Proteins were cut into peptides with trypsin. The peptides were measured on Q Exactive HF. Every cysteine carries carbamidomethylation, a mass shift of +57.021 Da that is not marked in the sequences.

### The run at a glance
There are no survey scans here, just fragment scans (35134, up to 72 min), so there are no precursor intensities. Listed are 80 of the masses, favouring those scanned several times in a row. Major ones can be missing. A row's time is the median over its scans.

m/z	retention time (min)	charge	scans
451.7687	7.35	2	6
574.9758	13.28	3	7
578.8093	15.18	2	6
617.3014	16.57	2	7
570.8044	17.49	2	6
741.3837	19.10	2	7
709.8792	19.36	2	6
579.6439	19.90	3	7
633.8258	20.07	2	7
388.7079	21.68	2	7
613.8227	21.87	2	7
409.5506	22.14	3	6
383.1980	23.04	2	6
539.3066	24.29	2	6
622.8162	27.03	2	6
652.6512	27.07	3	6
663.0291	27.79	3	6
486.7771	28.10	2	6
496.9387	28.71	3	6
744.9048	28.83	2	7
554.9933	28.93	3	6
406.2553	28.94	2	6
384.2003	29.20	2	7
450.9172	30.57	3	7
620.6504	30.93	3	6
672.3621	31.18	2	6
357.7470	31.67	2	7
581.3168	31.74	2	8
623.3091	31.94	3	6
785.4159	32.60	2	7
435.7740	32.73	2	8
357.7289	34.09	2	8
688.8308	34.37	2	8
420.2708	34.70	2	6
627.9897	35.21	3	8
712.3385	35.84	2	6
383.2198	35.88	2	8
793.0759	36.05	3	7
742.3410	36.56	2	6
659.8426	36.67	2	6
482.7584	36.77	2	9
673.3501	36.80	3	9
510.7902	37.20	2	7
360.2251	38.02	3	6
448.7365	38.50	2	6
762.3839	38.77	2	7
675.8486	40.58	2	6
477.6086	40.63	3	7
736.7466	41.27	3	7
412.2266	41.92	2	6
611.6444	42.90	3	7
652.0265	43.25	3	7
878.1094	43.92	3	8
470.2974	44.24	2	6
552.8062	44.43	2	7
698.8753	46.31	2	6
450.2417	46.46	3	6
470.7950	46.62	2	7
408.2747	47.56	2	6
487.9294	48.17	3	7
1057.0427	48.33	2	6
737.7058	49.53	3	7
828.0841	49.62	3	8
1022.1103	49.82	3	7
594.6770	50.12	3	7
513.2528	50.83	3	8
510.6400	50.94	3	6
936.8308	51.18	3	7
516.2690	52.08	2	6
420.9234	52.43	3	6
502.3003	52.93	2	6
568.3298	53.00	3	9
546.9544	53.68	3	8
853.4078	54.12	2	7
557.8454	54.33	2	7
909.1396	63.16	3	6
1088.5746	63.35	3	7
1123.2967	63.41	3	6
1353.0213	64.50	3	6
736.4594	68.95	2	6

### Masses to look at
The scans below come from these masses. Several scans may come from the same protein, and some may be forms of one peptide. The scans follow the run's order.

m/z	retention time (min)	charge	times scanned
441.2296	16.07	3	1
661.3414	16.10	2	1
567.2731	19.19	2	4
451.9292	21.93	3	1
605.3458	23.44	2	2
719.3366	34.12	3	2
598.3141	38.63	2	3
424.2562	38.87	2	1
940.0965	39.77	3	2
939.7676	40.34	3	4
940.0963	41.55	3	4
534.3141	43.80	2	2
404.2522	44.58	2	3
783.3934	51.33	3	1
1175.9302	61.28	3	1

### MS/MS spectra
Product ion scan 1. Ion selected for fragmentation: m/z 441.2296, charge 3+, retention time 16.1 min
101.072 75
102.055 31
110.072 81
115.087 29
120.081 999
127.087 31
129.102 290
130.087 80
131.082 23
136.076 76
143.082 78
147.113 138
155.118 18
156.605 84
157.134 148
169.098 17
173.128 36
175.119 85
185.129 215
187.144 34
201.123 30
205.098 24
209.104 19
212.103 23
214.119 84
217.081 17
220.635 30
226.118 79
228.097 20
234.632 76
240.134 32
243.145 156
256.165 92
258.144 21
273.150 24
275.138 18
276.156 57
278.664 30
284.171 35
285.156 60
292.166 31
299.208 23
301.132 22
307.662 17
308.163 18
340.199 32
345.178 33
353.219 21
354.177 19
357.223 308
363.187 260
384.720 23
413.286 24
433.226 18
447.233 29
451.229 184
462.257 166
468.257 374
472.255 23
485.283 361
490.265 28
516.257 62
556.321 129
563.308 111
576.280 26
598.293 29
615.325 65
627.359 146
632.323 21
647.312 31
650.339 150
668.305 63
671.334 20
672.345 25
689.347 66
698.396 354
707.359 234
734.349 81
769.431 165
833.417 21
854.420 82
Interpretation: unassigned

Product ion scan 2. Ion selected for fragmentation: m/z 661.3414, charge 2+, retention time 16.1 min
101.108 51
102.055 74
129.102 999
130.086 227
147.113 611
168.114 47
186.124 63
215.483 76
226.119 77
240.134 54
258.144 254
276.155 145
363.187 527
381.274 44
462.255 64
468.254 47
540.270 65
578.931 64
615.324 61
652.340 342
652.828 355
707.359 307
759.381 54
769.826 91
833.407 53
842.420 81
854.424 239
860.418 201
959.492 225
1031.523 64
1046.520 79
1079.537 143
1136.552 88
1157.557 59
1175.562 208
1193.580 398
Interpretation: unidentified

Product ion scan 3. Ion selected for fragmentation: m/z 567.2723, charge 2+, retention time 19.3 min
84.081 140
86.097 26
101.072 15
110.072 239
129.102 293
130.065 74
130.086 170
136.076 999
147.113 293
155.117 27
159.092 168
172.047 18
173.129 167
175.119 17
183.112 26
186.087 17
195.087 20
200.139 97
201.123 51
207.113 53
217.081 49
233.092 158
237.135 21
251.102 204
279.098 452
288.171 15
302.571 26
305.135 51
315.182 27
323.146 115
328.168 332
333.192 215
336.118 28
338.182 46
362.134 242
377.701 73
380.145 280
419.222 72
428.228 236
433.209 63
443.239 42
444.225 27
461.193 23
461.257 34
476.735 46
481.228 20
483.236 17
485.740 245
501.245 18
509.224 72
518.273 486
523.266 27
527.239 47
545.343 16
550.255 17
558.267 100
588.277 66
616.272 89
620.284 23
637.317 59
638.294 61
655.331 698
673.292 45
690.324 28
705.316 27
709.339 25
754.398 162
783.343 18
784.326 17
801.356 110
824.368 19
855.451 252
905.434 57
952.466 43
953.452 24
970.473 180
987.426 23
Interpretation: not identified

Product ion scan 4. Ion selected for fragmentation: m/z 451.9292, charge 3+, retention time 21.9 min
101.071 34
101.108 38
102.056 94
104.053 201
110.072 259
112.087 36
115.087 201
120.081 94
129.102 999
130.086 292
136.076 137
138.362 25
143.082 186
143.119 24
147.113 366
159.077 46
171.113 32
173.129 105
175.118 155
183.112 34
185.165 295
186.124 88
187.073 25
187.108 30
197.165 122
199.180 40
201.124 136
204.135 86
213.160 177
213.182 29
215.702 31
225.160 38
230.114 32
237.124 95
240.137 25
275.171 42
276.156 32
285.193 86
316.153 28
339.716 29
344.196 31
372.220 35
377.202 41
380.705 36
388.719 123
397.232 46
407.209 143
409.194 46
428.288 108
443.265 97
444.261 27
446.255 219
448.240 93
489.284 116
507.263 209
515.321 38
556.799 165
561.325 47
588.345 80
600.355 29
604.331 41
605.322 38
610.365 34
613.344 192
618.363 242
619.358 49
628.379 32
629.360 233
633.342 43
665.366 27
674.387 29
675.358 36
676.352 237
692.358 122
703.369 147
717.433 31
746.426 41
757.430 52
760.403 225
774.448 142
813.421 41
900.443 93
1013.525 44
Interpretation: KLVLSHDLATEK [confident]
Peak identities:
| m/z | ion |
|---|---|
| 101.108 | a1 |
| 102.056 | imm(E) |
| 110.072 | imm(H) |
| 129.102 | y1-H2O |
| 130.086 | y1-NH3 |
| 147.113 | y1 |
| 225.160 | b2-NH3 |
| 276.156 | y2 |
| 339.716 | b6^2+ |
| 377.202 | y3 |
| 388.719 | b7-NH3^2+ |
| 397.232 | b7^2+ |
| 407.209 | y7^2+ |
| 446.255 | precursor-NH3^3+ |
| 448.240 | y4 |
| 507.263 | y9^2+ |
| 556.799 | y10^2+ |
| 561.325 | y5 |
| 604.331 | b11^2+ |
| 613.344 | y11^2+ |
| 676.352 | y6 |
| 900.443 | y8 |
| 1013.525 | y9 |

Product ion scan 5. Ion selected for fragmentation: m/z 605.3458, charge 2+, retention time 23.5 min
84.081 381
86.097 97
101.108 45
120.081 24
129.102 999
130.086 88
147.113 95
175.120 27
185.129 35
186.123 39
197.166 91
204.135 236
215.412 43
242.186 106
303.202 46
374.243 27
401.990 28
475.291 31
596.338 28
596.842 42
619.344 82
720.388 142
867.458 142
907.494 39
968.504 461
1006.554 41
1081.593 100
Interpretation: KITFTGSTAVGK [confident]
Peak identities:
| m/z | ion |
|---|---|
| 84.081 | imm(K-NH3) |
| 86.097 | imm(L/I) |
| 101.108 | a1 |
| 120.081 | imm(F) |
| 129.102 | y1-H2O |
| 130.086 | y1-NH3 |
| 147.113 | y1 |
| 186.123 | y2-H2O |
| 204.135 | y2 |
| 242.186 | b2 |
| 303.202 | y3 |
| 374.243 | y4 |
| 475.291 | y5 |
| 596.338 | precursor-H2O^2+ |
| 596.842 | precursor-NH3^2+ |
| 619.344 | y7 |
| 720.388 | y8 |
| 867.458 | y9 |
| 907.494 | b9 |
| 968.504 | y10 |
| 1006.554 | b10 |
| 1081.593 | y11 |

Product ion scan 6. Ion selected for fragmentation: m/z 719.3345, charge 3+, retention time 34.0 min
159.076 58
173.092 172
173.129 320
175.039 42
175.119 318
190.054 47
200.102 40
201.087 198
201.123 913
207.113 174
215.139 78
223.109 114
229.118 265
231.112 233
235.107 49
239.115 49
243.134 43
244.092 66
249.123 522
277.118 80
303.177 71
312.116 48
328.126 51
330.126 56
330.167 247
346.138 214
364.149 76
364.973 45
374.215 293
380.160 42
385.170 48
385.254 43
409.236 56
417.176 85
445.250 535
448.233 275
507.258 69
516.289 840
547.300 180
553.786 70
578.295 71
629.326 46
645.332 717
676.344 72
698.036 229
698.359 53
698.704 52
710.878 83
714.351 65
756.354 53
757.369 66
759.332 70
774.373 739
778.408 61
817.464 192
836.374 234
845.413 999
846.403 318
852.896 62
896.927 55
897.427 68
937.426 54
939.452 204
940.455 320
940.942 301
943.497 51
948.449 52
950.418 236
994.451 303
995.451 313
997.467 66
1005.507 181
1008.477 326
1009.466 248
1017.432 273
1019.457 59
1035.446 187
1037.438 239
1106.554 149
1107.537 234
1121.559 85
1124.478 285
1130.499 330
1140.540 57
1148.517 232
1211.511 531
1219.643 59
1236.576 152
Interpretation: EFSAQDNKDLYAEEAAAQR [confident]
Peak identities:
| m/z | ion |
|---|---|
| 159.076 | SA internal |
| 173.092 | AE-CO internal |
| 175.119 | y1 |
| 200.102 | AQ internal |
| 201.087 | AE internal |
| 201.123 | DL-CO internal |
| 207.113 | FS-CO internal |
| 229.118 | DL internal |
| 235.107 | FS internal |
| 244.092 | QD internal |
| 249.123 | a2 |
| 277.118 | b2 |
| 303.177 | y2 |
| 346.138 | b3-H2O |
| 364.149 | b3 |
| 374.215 | y3 |
| 417.176 | b4-H2O |
| 445.250 | y4 |
| 516.289 | y5 |
| 645.332 | y6 |
| 756.354 | y7-H2O |
| 774.373 | y7 |
| 845.413 | y8 |
| 852.896 | y15-NH3^2+ |
| 896.927 | y16^2+ |
| 897.427 | y16^2+ 13C |
| 940.455 | y17^2+ |
| 1008.477 | y9 |
| 1017.432 | b9-H2O |
| 1035.446 | b9 |
| 1121.559 | y10 |
| 1130.499 | b10-H2O |
| 1148.517 | b10 |
| 1236.576 | y11 |

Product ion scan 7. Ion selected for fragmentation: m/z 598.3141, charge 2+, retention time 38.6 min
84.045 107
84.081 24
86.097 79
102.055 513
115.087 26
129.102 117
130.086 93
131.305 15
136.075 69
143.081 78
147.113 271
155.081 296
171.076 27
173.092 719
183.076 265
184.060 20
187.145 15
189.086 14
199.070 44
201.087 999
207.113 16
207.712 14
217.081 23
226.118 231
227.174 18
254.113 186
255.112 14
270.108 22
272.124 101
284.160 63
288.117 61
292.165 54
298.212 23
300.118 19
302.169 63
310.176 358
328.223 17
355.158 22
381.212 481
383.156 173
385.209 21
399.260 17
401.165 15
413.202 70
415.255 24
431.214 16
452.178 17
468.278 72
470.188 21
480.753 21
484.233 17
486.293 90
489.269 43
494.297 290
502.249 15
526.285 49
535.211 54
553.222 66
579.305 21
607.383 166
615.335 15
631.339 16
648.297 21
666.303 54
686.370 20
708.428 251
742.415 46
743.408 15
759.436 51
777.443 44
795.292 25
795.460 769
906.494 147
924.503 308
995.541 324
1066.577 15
Interpretation: unassigned

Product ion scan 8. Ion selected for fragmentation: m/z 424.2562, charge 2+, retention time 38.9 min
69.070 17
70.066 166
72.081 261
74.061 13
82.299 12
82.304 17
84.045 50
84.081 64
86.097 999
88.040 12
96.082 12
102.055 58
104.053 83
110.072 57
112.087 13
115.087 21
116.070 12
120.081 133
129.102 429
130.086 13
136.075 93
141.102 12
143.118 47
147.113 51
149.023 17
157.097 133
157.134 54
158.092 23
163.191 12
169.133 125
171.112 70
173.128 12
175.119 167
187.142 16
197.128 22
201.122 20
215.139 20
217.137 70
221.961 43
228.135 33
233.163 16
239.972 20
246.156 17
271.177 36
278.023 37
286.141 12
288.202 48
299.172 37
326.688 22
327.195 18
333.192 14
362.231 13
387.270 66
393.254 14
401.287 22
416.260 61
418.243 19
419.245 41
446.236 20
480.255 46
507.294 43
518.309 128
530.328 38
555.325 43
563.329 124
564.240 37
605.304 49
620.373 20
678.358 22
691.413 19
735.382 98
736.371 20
Interpretation: GVAINFVK [likely]
Peak identities:
| m/z | ion |
|---|---|
| 72.081 | imm(V) |
| 84.081 | imm(K-NH3) |
| 86.097 | imm(L/I) |
| 120.081 | imm(F) |
| 129.102 | a2 |
| 130.086 | y1-NH3 |
| 143.118 | VA-CO internal |
| 147.113 | y1 |
| 157.097 | b2 |
| 171.112 | VA internal |
| 228.135 | b3 |
| 299.172 | AIN internal |
| 393.254 | y3 |
| 446.236 | AINF internal |
| 507.294 | y4 |
| 620.373 | y5 |
| 691.413 | y6 |

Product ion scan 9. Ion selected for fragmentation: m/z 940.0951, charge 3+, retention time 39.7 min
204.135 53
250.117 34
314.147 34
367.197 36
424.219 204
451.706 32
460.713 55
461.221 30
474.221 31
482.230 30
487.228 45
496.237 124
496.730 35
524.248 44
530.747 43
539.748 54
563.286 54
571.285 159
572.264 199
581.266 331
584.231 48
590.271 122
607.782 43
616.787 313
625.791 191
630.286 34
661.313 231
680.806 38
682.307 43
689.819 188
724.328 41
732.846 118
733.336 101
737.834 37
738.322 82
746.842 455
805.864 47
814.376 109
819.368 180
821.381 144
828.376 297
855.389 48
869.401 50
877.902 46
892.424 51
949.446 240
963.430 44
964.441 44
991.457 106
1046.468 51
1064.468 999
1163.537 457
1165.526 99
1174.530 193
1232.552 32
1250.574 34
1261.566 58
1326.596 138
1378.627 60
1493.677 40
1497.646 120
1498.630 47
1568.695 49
Interpretation: DTLGHGTHTASTAAGNYVN(deam)GASYFGYGK [confident]
Peak identities:
| m/z | ion |
|---|---|
| 204.135 | y2 |
| 314.147 | AAGN internal |
| 367.197 | y3 |
| 424.219 | y4 |
| 451.706 | b9-H2O^2+ |
| 460.713 | b9^2+ |
| 487.228 | b10-H2O^2+ |
| 496.237 | b10^2+ |
| 524.248 | b5 |
| 530.747 | b11-H2O^2+ |
| 539.748 | b11^2+ |
| 571.285 | y5 |
| 581.266 | b6 |
| 590.271 | b12^2+ |
| 616.787 | b13-H2O^2+ |
| 625.791 | b13^2+ |
| 661.313 | b14^2+ |
| 680.806 | b15-H2O^2+ |
| 682.307 | b7 |
| 689.819 | b15^2+ |
| 737.834 | b16-H2O^2+ |
| 738.322 | b16-NH3^2+ |
| 746.842 | b16^2+ |
| 819.368 | b8 |
| 821.381 | y7 |
| 828.376 | b17^2+ |
| 869.401 | b18-NH3^2+ |
| 877.902 | b18^2+ |
| 892.424 | y8 |
| 949.446 | y9 |
| 991.457 | b10 |
| 1046.468 | y10-H2O |
| 1064.468 | y10 |
| 1163.537 | y11 |
| 1232.552 | b13-H2O |
| 1250.574 | b13 |
| 1326.596 | y12 |
| 1378.627 | b15 |
| 1497.646 | y14 |
| 1568.695 | y15 |

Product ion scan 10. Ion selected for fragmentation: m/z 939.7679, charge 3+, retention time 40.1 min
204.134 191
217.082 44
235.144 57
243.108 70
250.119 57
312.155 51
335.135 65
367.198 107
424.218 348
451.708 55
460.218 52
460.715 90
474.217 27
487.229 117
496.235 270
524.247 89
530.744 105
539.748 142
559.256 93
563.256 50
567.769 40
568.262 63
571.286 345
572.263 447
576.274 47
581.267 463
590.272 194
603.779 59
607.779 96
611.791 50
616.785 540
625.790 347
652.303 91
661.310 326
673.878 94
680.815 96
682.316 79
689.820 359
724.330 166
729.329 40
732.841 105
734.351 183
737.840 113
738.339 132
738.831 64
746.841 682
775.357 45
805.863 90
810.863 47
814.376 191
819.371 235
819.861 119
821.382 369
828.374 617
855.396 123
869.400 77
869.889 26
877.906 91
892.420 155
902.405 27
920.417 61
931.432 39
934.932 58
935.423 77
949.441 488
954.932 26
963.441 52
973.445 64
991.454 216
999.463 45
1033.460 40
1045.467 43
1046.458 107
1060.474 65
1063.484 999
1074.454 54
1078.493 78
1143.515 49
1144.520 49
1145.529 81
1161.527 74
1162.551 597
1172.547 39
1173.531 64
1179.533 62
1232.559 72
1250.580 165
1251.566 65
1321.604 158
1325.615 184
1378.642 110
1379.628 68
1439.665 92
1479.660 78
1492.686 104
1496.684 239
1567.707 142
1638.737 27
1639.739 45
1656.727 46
Against scan 9, this peptide measures about 0.98 Da lighter. The peaks in common include that scan's b18^2+, y2, y3, y4, y5, y7, y8 and y9. Shifted by that mass: that scan's y10 to 1063.484, y11 to 1162.551, y12 to 1325.615, y14 to 1496.684, y15 to 1567.707.
Interpretation: DTLGHGTHTASTAAGNYVNGASYFGYGK [confident]
Peak identities:
| m/z | ion |
|---|---|
| 204.134 | y2 |
| 217.082 | b2 |
| 243.108 | AGN internal |
| 312.155 | b3-H2O |
| 335.135 | GNY internal |
| 367.198 | y3 |
| 424.218 | y4 |
| 451.708 | b9-H2O^2+ |
| 460.715 | b9^2+ |
| 487.229 | b10-H2O^2+ |
| 496.235 | b10^2+ |
| 524.247 | b5 |
| 530.744 | b11-H2O^2+ |
| 539.748 | b11^2+ |
| 563.256 | b6-H2O |
| 571.286 | y5 |
| 581.267 | b6 |
| 590.272 | b12^2+ |
| 616.785 | b13-H2O^2+ |
| 625.790 | b13^2+ |
| 652.303 | b14-H2O^2+ |
| 661.310 | b14^2+ |
| 680.815 | b15-H2O^2+ |
| 682.316 | b7 |
| 689.820 | b15^2+ |
| 734.351 | y6 |
| 737.840 | b16-H2O^2+ |
| 738.339 | b16-H2O^2+ 13C |
| 746.841 | b16^2+ |
| 775.357 | y15-H2O^2+ |
| 819.371 | b8 |
| 819.861 | b17-NH3^2+ |
| 821.382 | y7 |
| 828.374 | b17^2+ |
| 869.400 | b18-NH3^2+ |
| 877.906 | b18^2+ |
| 892.420 | y8 |
| 902.405 | b9-H2O |
| 920.417 | b9 |
| 931.432 | y9-H2O |
| 934.932 | b19^2+ |
| 949.441 | y9 |
| 954.932 | b20-NH3^2+ |
| 963.441 | b20^2+ |
| 973.445 | b10-H2O |
| 991.454 | b10 |
| 1033.460 | b22-H2O^2+ |
| 1045.467 | y10-H2O |
| 1046.458 | y10-NH3 |
| 1060.474 | b11-H2O |
| 1063.484 | y10 |
| 1078.493 | b11 |
| 1145.529 | y11-NH3 |
| 1161.527 | b12-H2O |
| 1162.551 | y11 |
| 1179.533 | b12 |
| 1232.559 | b13-H2O |
| 1250.580 | b13 |
| 1321.604 | b14 |
| 1325.615 | y12 |
| 1378.642 | b15 |
| 1439.665 | y13 |
| 1479.660 | y14-NH3 |
| 1492.686 | b16 |
| 1496.684 | y14 |
| 1567.707 | y15 |

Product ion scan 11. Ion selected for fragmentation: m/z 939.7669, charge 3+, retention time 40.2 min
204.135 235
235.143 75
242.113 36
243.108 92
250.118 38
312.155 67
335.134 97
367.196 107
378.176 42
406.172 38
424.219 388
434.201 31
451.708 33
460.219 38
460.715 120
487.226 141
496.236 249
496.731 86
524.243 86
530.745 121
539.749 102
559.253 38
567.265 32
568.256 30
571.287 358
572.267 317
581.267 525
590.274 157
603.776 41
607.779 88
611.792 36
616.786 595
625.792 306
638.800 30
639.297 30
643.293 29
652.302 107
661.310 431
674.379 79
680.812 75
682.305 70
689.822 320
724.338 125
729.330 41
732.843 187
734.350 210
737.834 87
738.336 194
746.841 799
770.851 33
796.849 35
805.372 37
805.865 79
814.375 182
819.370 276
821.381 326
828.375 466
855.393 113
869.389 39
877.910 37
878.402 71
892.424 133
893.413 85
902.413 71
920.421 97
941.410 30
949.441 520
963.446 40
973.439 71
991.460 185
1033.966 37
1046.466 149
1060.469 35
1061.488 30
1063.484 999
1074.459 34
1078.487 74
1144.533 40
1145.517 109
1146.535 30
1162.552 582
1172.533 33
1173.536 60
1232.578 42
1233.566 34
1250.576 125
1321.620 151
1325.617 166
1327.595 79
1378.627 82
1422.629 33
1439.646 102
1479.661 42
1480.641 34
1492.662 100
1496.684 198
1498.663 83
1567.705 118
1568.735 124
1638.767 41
The same precursor as scan 10 and at about the same time. Recurring here: scan 10's y8, y9, y10, y11, y12, y13, y14 and y15.
Interpretation: DTLGHGTHTASTAAGNYVNGASYFGYGK [confident]
Peak identities:
| m/z | ion |
|---|---|
| 204.135 | y2 |
| 243.108 | AGN internal |
| 312.155 | b3-H2O |
| 335.134 | GNY internal |
| 367.196 | y3 |
| 406.172 | AGNY internal |
| 424.219 | y4 |
| 434.201 | GNYV internal |
| 451.708 | b9-H2O^2+ |
| 460.715 | b9^2+ |
| 487.226 | b10-H2O^2+ |
| 496.236 | b10^2+ |
| 524.243 | b5 |
| 530.745 | b11-H2O^2+ |
| 539.749 | b11^2+ |
| 571.287 | y5 |
| 581.267 | b6 |
| 590.274 | b12^2+ |
| 616.786 | b13-H2O^2+ |
| 625.792 | b13^2+ |
| 652.302 | b14-H2O^2+ |
| 661.310 | b14^2+ |
| 680.812 | b15-H2O^2+ |
| 689.822 | b15^2+ |
| 734.350 | y6 |
| 737.834 | b16-H2O^2+ |
| 738.336 | b16-NH3^2+ |
| 746.841 | b16^2+ |
| 819.370 | b8 |
| 821.381 | y7 |
| 828.375 | b17^2+ |
| 869.389 | b18-NH3^2+ |
| 877.910 | b18^2+ |
| 892.424 | y8 |
| 902.413 | b9-H2O |
| 920.421 | b9 |
| 949.441 | y9 |
| 963.446 | b20^2+ |
| 973.439 | b10-H2O |
| 991.460 | b10 |
| 1033.966 | b22-NH3^2+ |
| 1046.466 | y10-NH3 |
| 1060.469 | b11-H2O |
| 1063.484 | y10 |
| 1078.487 | b11 |
| 1144.533 | y11-H2O |
| 1145.517 | y11-NH3 |
| 1162.552 | y11 |
| 1232.578 | b13-H2O |
| 1250.576 | b13 |
| 1321.620 | b14 |
| 1325.617 | y12 |
| 1327.595 | b27-NH3^2+ |
| 1378.627 | b15 |
| 1422.629 | y13-NH3 |
| 1439.646 | y13 |
| 1479.661 | y14-NH3 |
| 1492.662 | b16 |
| 1496.684 | y14 |
| 1567.705 | y15 |
| 1638.767 | y16 |

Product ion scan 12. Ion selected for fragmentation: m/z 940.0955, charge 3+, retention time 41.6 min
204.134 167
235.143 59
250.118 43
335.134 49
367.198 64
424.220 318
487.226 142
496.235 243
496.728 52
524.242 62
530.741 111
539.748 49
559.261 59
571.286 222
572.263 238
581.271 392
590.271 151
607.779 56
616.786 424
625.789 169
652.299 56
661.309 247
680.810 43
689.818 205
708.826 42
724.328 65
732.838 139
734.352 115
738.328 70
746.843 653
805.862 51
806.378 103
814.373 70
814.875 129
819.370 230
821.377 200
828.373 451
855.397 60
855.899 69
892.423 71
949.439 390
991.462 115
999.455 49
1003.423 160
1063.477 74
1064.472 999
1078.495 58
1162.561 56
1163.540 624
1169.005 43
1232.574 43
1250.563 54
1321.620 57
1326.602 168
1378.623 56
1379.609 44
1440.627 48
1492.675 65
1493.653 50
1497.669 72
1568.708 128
The same precursor as scan 9, but 2 min later. Shared peaks include scan 9's y7, y8, y9, y10, y11, y12, y14 and y15.
Interpretation: DTLGHGTHTASTAAGNYVN(deam)GASYFGYGK [confident]
Peak identities:
| m/z | ion |
|---|---|
| 204.134 | y2 |
| 335.134 | GNY internal |
| 367.198 | y3 |
| 424.220 | y4 |
| 487.226 | b10-H2O^2+ |
| 496.235 | b10^2+ |
| 524.242 | b5 |
| 530.741 | b11-H2O^2+ |
| 539.748 | b11^2+ |
| 571.286 | y5 |
| 581.271 | b6 |
| 590.271 | b12^2+ |
| 616.786 | b13-H2O^2+ |
| 625.789 | b13^2+ |
| 652.299 | b14-H2O^2+ |
| 661.309 | b14^2+ |
| 680.810 | b15-H2O^2+ |
| 689.818 | b15^2+ |
| 734.352 | y6 |
| 738.328 | b16-NH3^2+ |
| 746.843 | b16^2+ |
| 819.370 | b8 |
| 821.377 | y7 |
| 828.373 | b17^2+ |
| 892.423 | y8 |
| 949.439 | y9 |
| 991.462 | b10 |
| 999.455 | b21^2+ |
| 1064.472 | y10 |
| 1078.495 | b11 |
| 1163.540 | y11 |
| 1232.574 | b13-H2O |
| 1250.563 | b13 |
| 1321.620 | b14 |
| 1326.602 | y12 |
| 1378.623 | b15 |
| 1440.627 | y13 |
| 1492.675 | b16 |
| 1497.669 | y14 |
| 1568.708 | y15 |

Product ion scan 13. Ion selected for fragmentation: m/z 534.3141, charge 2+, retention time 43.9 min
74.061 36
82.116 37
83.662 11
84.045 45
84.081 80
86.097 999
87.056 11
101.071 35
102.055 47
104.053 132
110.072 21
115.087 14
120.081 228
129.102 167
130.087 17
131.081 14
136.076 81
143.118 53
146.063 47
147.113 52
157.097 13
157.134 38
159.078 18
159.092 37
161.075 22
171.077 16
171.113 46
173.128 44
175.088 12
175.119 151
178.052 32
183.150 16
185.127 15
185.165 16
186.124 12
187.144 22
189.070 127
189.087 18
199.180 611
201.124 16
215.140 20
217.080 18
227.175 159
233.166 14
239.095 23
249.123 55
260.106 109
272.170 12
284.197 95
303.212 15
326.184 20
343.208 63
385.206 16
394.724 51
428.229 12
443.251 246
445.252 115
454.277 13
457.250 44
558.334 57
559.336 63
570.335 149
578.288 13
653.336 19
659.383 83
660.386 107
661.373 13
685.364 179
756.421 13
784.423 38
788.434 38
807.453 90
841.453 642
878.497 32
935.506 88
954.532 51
Interpretation: IIGVDLNPAR [confident]
Peak identities:
| m/z | ion |
|---|---|
| 86.097 | imm(L/I) |
| 87.056 | imm(N) |
| 129.102 | GV-CO internal |
| 143.118 | IG-CO internal |
| 157.097 | GV internal |
| 171.113 | IG internal |
| 175.119 | y1 |
| 199.180 | a2 |
| 227.175 | b2 |
| 284.197 | b3 |
| 326.184 | y3-NH3 |
| 343.208 | y3 |
| 385.206 | IGVD internal |
| 457.250 | y4 |
| 570.335 | y5 |
| 685.364 | y6 |
| 784.423 | y7 |
| 841.453 | y8 |
| 954.532 | y9 |
Probable second peptide in the scan: MGAFTLGVNR, 2+, precursor 533.28. Ions: b2 189.070, b3 260.106, y4 445.252, y5 558.334, y6 659.383

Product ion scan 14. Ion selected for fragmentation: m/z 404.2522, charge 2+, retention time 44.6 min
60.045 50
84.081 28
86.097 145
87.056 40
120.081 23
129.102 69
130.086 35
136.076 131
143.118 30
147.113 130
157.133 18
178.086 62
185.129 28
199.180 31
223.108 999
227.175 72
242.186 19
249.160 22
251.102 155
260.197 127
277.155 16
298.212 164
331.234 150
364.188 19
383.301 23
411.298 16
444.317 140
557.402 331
Interpretation: SYILIAK [possible]
Peak identities:
| m/z | ion |
|---|---|
| 60.045 | a1 |
| 84.081 | imm(K-NH3) |
| 86.097 | imm(L/I) |
| 129.102 | y1-H2O |
| 130.086 | y1-NH3 |
| 136.076 | imm(Y) |
| 147.113 | y1 |
| 157.133 | IA-CO internal |
| 185.129 | IA internal |
| 199.180 | IL-CO internal |
| 223.108 | a2 |
| 227.175 | IL internal |
| 249.160 | YI-CO internal |
| 251.102 | b2 |
| 277.155 | YI internal |
| 298.212 | LIA internal |
| 331.234 | y3 |
| 364.188 | b3 |
| 411.298 | ILIA internal |
| 444.317 | y4 |
| 557.402 | y5 |

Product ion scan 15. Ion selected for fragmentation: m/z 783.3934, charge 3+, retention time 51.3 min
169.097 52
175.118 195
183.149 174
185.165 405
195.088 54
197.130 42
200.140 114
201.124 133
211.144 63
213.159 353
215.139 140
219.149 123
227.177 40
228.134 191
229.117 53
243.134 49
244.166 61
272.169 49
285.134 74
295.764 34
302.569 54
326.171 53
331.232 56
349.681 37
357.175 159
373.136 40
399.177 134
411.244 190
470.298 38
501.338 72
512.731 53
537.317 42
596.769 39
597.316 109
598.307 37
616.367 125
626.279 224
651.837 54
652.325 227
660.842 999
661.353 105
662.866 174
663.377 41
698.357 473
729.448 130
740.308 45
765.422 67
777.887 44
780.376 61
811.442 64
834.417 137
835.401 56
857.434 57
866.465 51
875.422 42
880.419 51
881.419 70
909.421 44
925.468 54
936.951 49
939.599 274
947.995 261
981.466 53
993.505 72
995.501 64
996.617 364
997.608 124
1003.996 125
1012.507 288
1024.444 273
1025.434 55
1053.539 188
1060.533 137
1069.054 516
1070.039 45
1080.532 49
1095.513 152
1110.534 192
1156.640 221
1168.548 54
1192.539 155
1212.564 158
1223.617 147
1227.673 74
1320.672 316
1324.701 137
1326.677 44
Interpretation: FHNPGVQEDPACGPLLDAVAIK [confident]
Peak identities:
| m/z | ion |
|---|---|
| 285.134 | b2 |
| 331.232 | y3 |
| 357.175 | VQE internal |
| 373.136 | QED internal |
| 399.177 | b3 |
| 470.298 | y9^2+ |
| 501.338 | y5 |
| 512.731 | b9^2+ |
| 596.769 | b11^2+ |
| 616.367 | y6 |
| 626.279 | PGVQED internal |
| 652.325 | b6 |
| 662.866 | y13^2+ |
| 729.448 | y7 |
| 780.376 | b7 |
| 909.421 | b8 |
| 939.599 | y9 |
| 996.617 | y10 |
| 1024.444 | b9 |
| 1156.640 | y11 |
| 1192.539 | b11 |
| 1227.673 | y12 |

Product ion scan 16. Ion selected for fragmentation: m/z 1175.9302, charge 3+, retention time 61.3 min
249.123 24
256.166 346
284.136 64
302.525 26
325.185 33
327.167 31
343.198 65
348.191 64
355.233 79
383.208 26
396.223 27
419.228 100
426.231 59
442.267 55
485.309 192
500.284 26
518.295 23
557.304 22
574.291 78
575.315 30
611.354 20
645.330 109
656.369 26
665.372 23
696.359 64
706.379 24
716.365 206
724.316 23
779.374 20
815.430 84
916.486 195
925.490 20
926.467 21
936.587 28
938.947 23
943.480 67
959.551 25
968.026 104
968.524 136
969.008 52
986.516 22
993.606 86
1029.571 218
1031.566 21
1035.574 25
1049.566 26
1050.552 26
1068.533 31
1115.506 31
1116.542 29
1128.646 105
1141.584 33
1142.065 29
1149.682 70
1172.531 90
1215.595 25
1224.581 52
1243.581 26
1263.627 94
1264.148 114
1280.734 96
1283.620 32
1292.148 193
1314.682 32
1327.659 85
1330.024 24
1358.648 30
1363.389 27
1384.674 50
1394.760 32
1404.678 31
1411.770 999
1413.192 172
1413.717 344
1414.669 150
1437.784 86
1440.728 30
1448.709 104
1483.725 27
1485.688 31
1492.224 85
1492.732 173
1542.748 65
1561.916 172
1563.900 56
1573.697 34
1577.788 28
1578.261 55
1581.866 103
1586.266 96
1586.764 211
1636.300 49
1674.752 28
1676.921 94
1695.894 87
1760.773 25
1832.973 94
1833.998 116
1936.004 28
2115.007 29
Interpretation: GVVVSTSAGNAGPFFGNMHNGIPWVLTVAAGNIDR [confident]
Peak identities:
| m/z | ion |
|---|---|
| 256.166 | b3 |
| 284.136 | PW internal |
| 343.198 | TVAA internal |
| 355.233 | b4 |
| 383.208 | PWV internal |
| 442.267 | b5 |
| 500.284 | WVLT internal |
| 574.291 | y5 |
| 645.330 | y6 |
| 706.379 | y13^2+ |
| 716.365 | y7 |
| 815.430 | y8 |
| 916.486 | y9 |
| 926.467 | b11-NH3 |
| 943.480 | b11 |
| 1029.571 | y10 |
| 1128.646 | y11 |
| 1141.584 | y21^2+ |
| 1263.627 | y23^2+ |
| 1283.620 | y24-NH3^2+ |
| 1292.148 | y24^2+ |
| 1327.659 | y25^2+ |
| 1384.674 | y26^2+ |
| 1394.760 | y13-NH3 |
| 1404.678 | y27-NH3^2+ |
| 1411.770 | y13 |
| 1413.192 | y27^2+ |
| 1448.709 | b16 |
| 1483.725 | y29-NH3^2+ |
| 1492.224 | y29^2+ |
| 1492.732 | y29^2+ 13C |
| 1542.748 | y30^2+ |
| 1581.866 | y15 |
| 1586.266 | y31^2+ |
| 1586.764 | y31^2+ 13C |
| 1695.894 | y16 |
| 1832.973 | y17 |
| 2115.007 | b22 |

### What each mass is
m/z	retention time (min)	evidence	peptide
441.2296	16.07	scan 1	unknown
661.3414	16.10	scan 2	unknown
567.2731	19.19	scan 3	unknown
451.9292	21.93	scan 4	KLVLSHDLATEK
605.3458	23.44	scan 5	KITFTGSTAVGK
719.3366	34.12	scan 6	EFSAQDNKDLYAEEAAAQR
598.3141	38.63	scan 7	unknown
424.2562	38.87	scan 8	GVAINFVK (uncertain)
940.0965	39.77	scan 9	DTLGHGTHTASTAAGNYVN(deam)GASYFGYGK
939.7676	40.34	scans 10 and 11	DTLGHGTHTASTAAGNYVNGASYFGYGK
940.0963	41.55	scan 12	DTLGHGTHTASTAAGNYVN(deam)GASYFGYGK
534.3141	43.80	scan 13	IIGVDLNPAR
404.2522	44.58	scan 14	SYILIAK (uncertain)
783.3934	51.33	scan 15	FHNPGVQEDPACGPLLDAVAIK
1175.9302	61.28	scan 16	GVVVSTSAGNAGPFFGNMHNGIPWVLTVAAGNIDR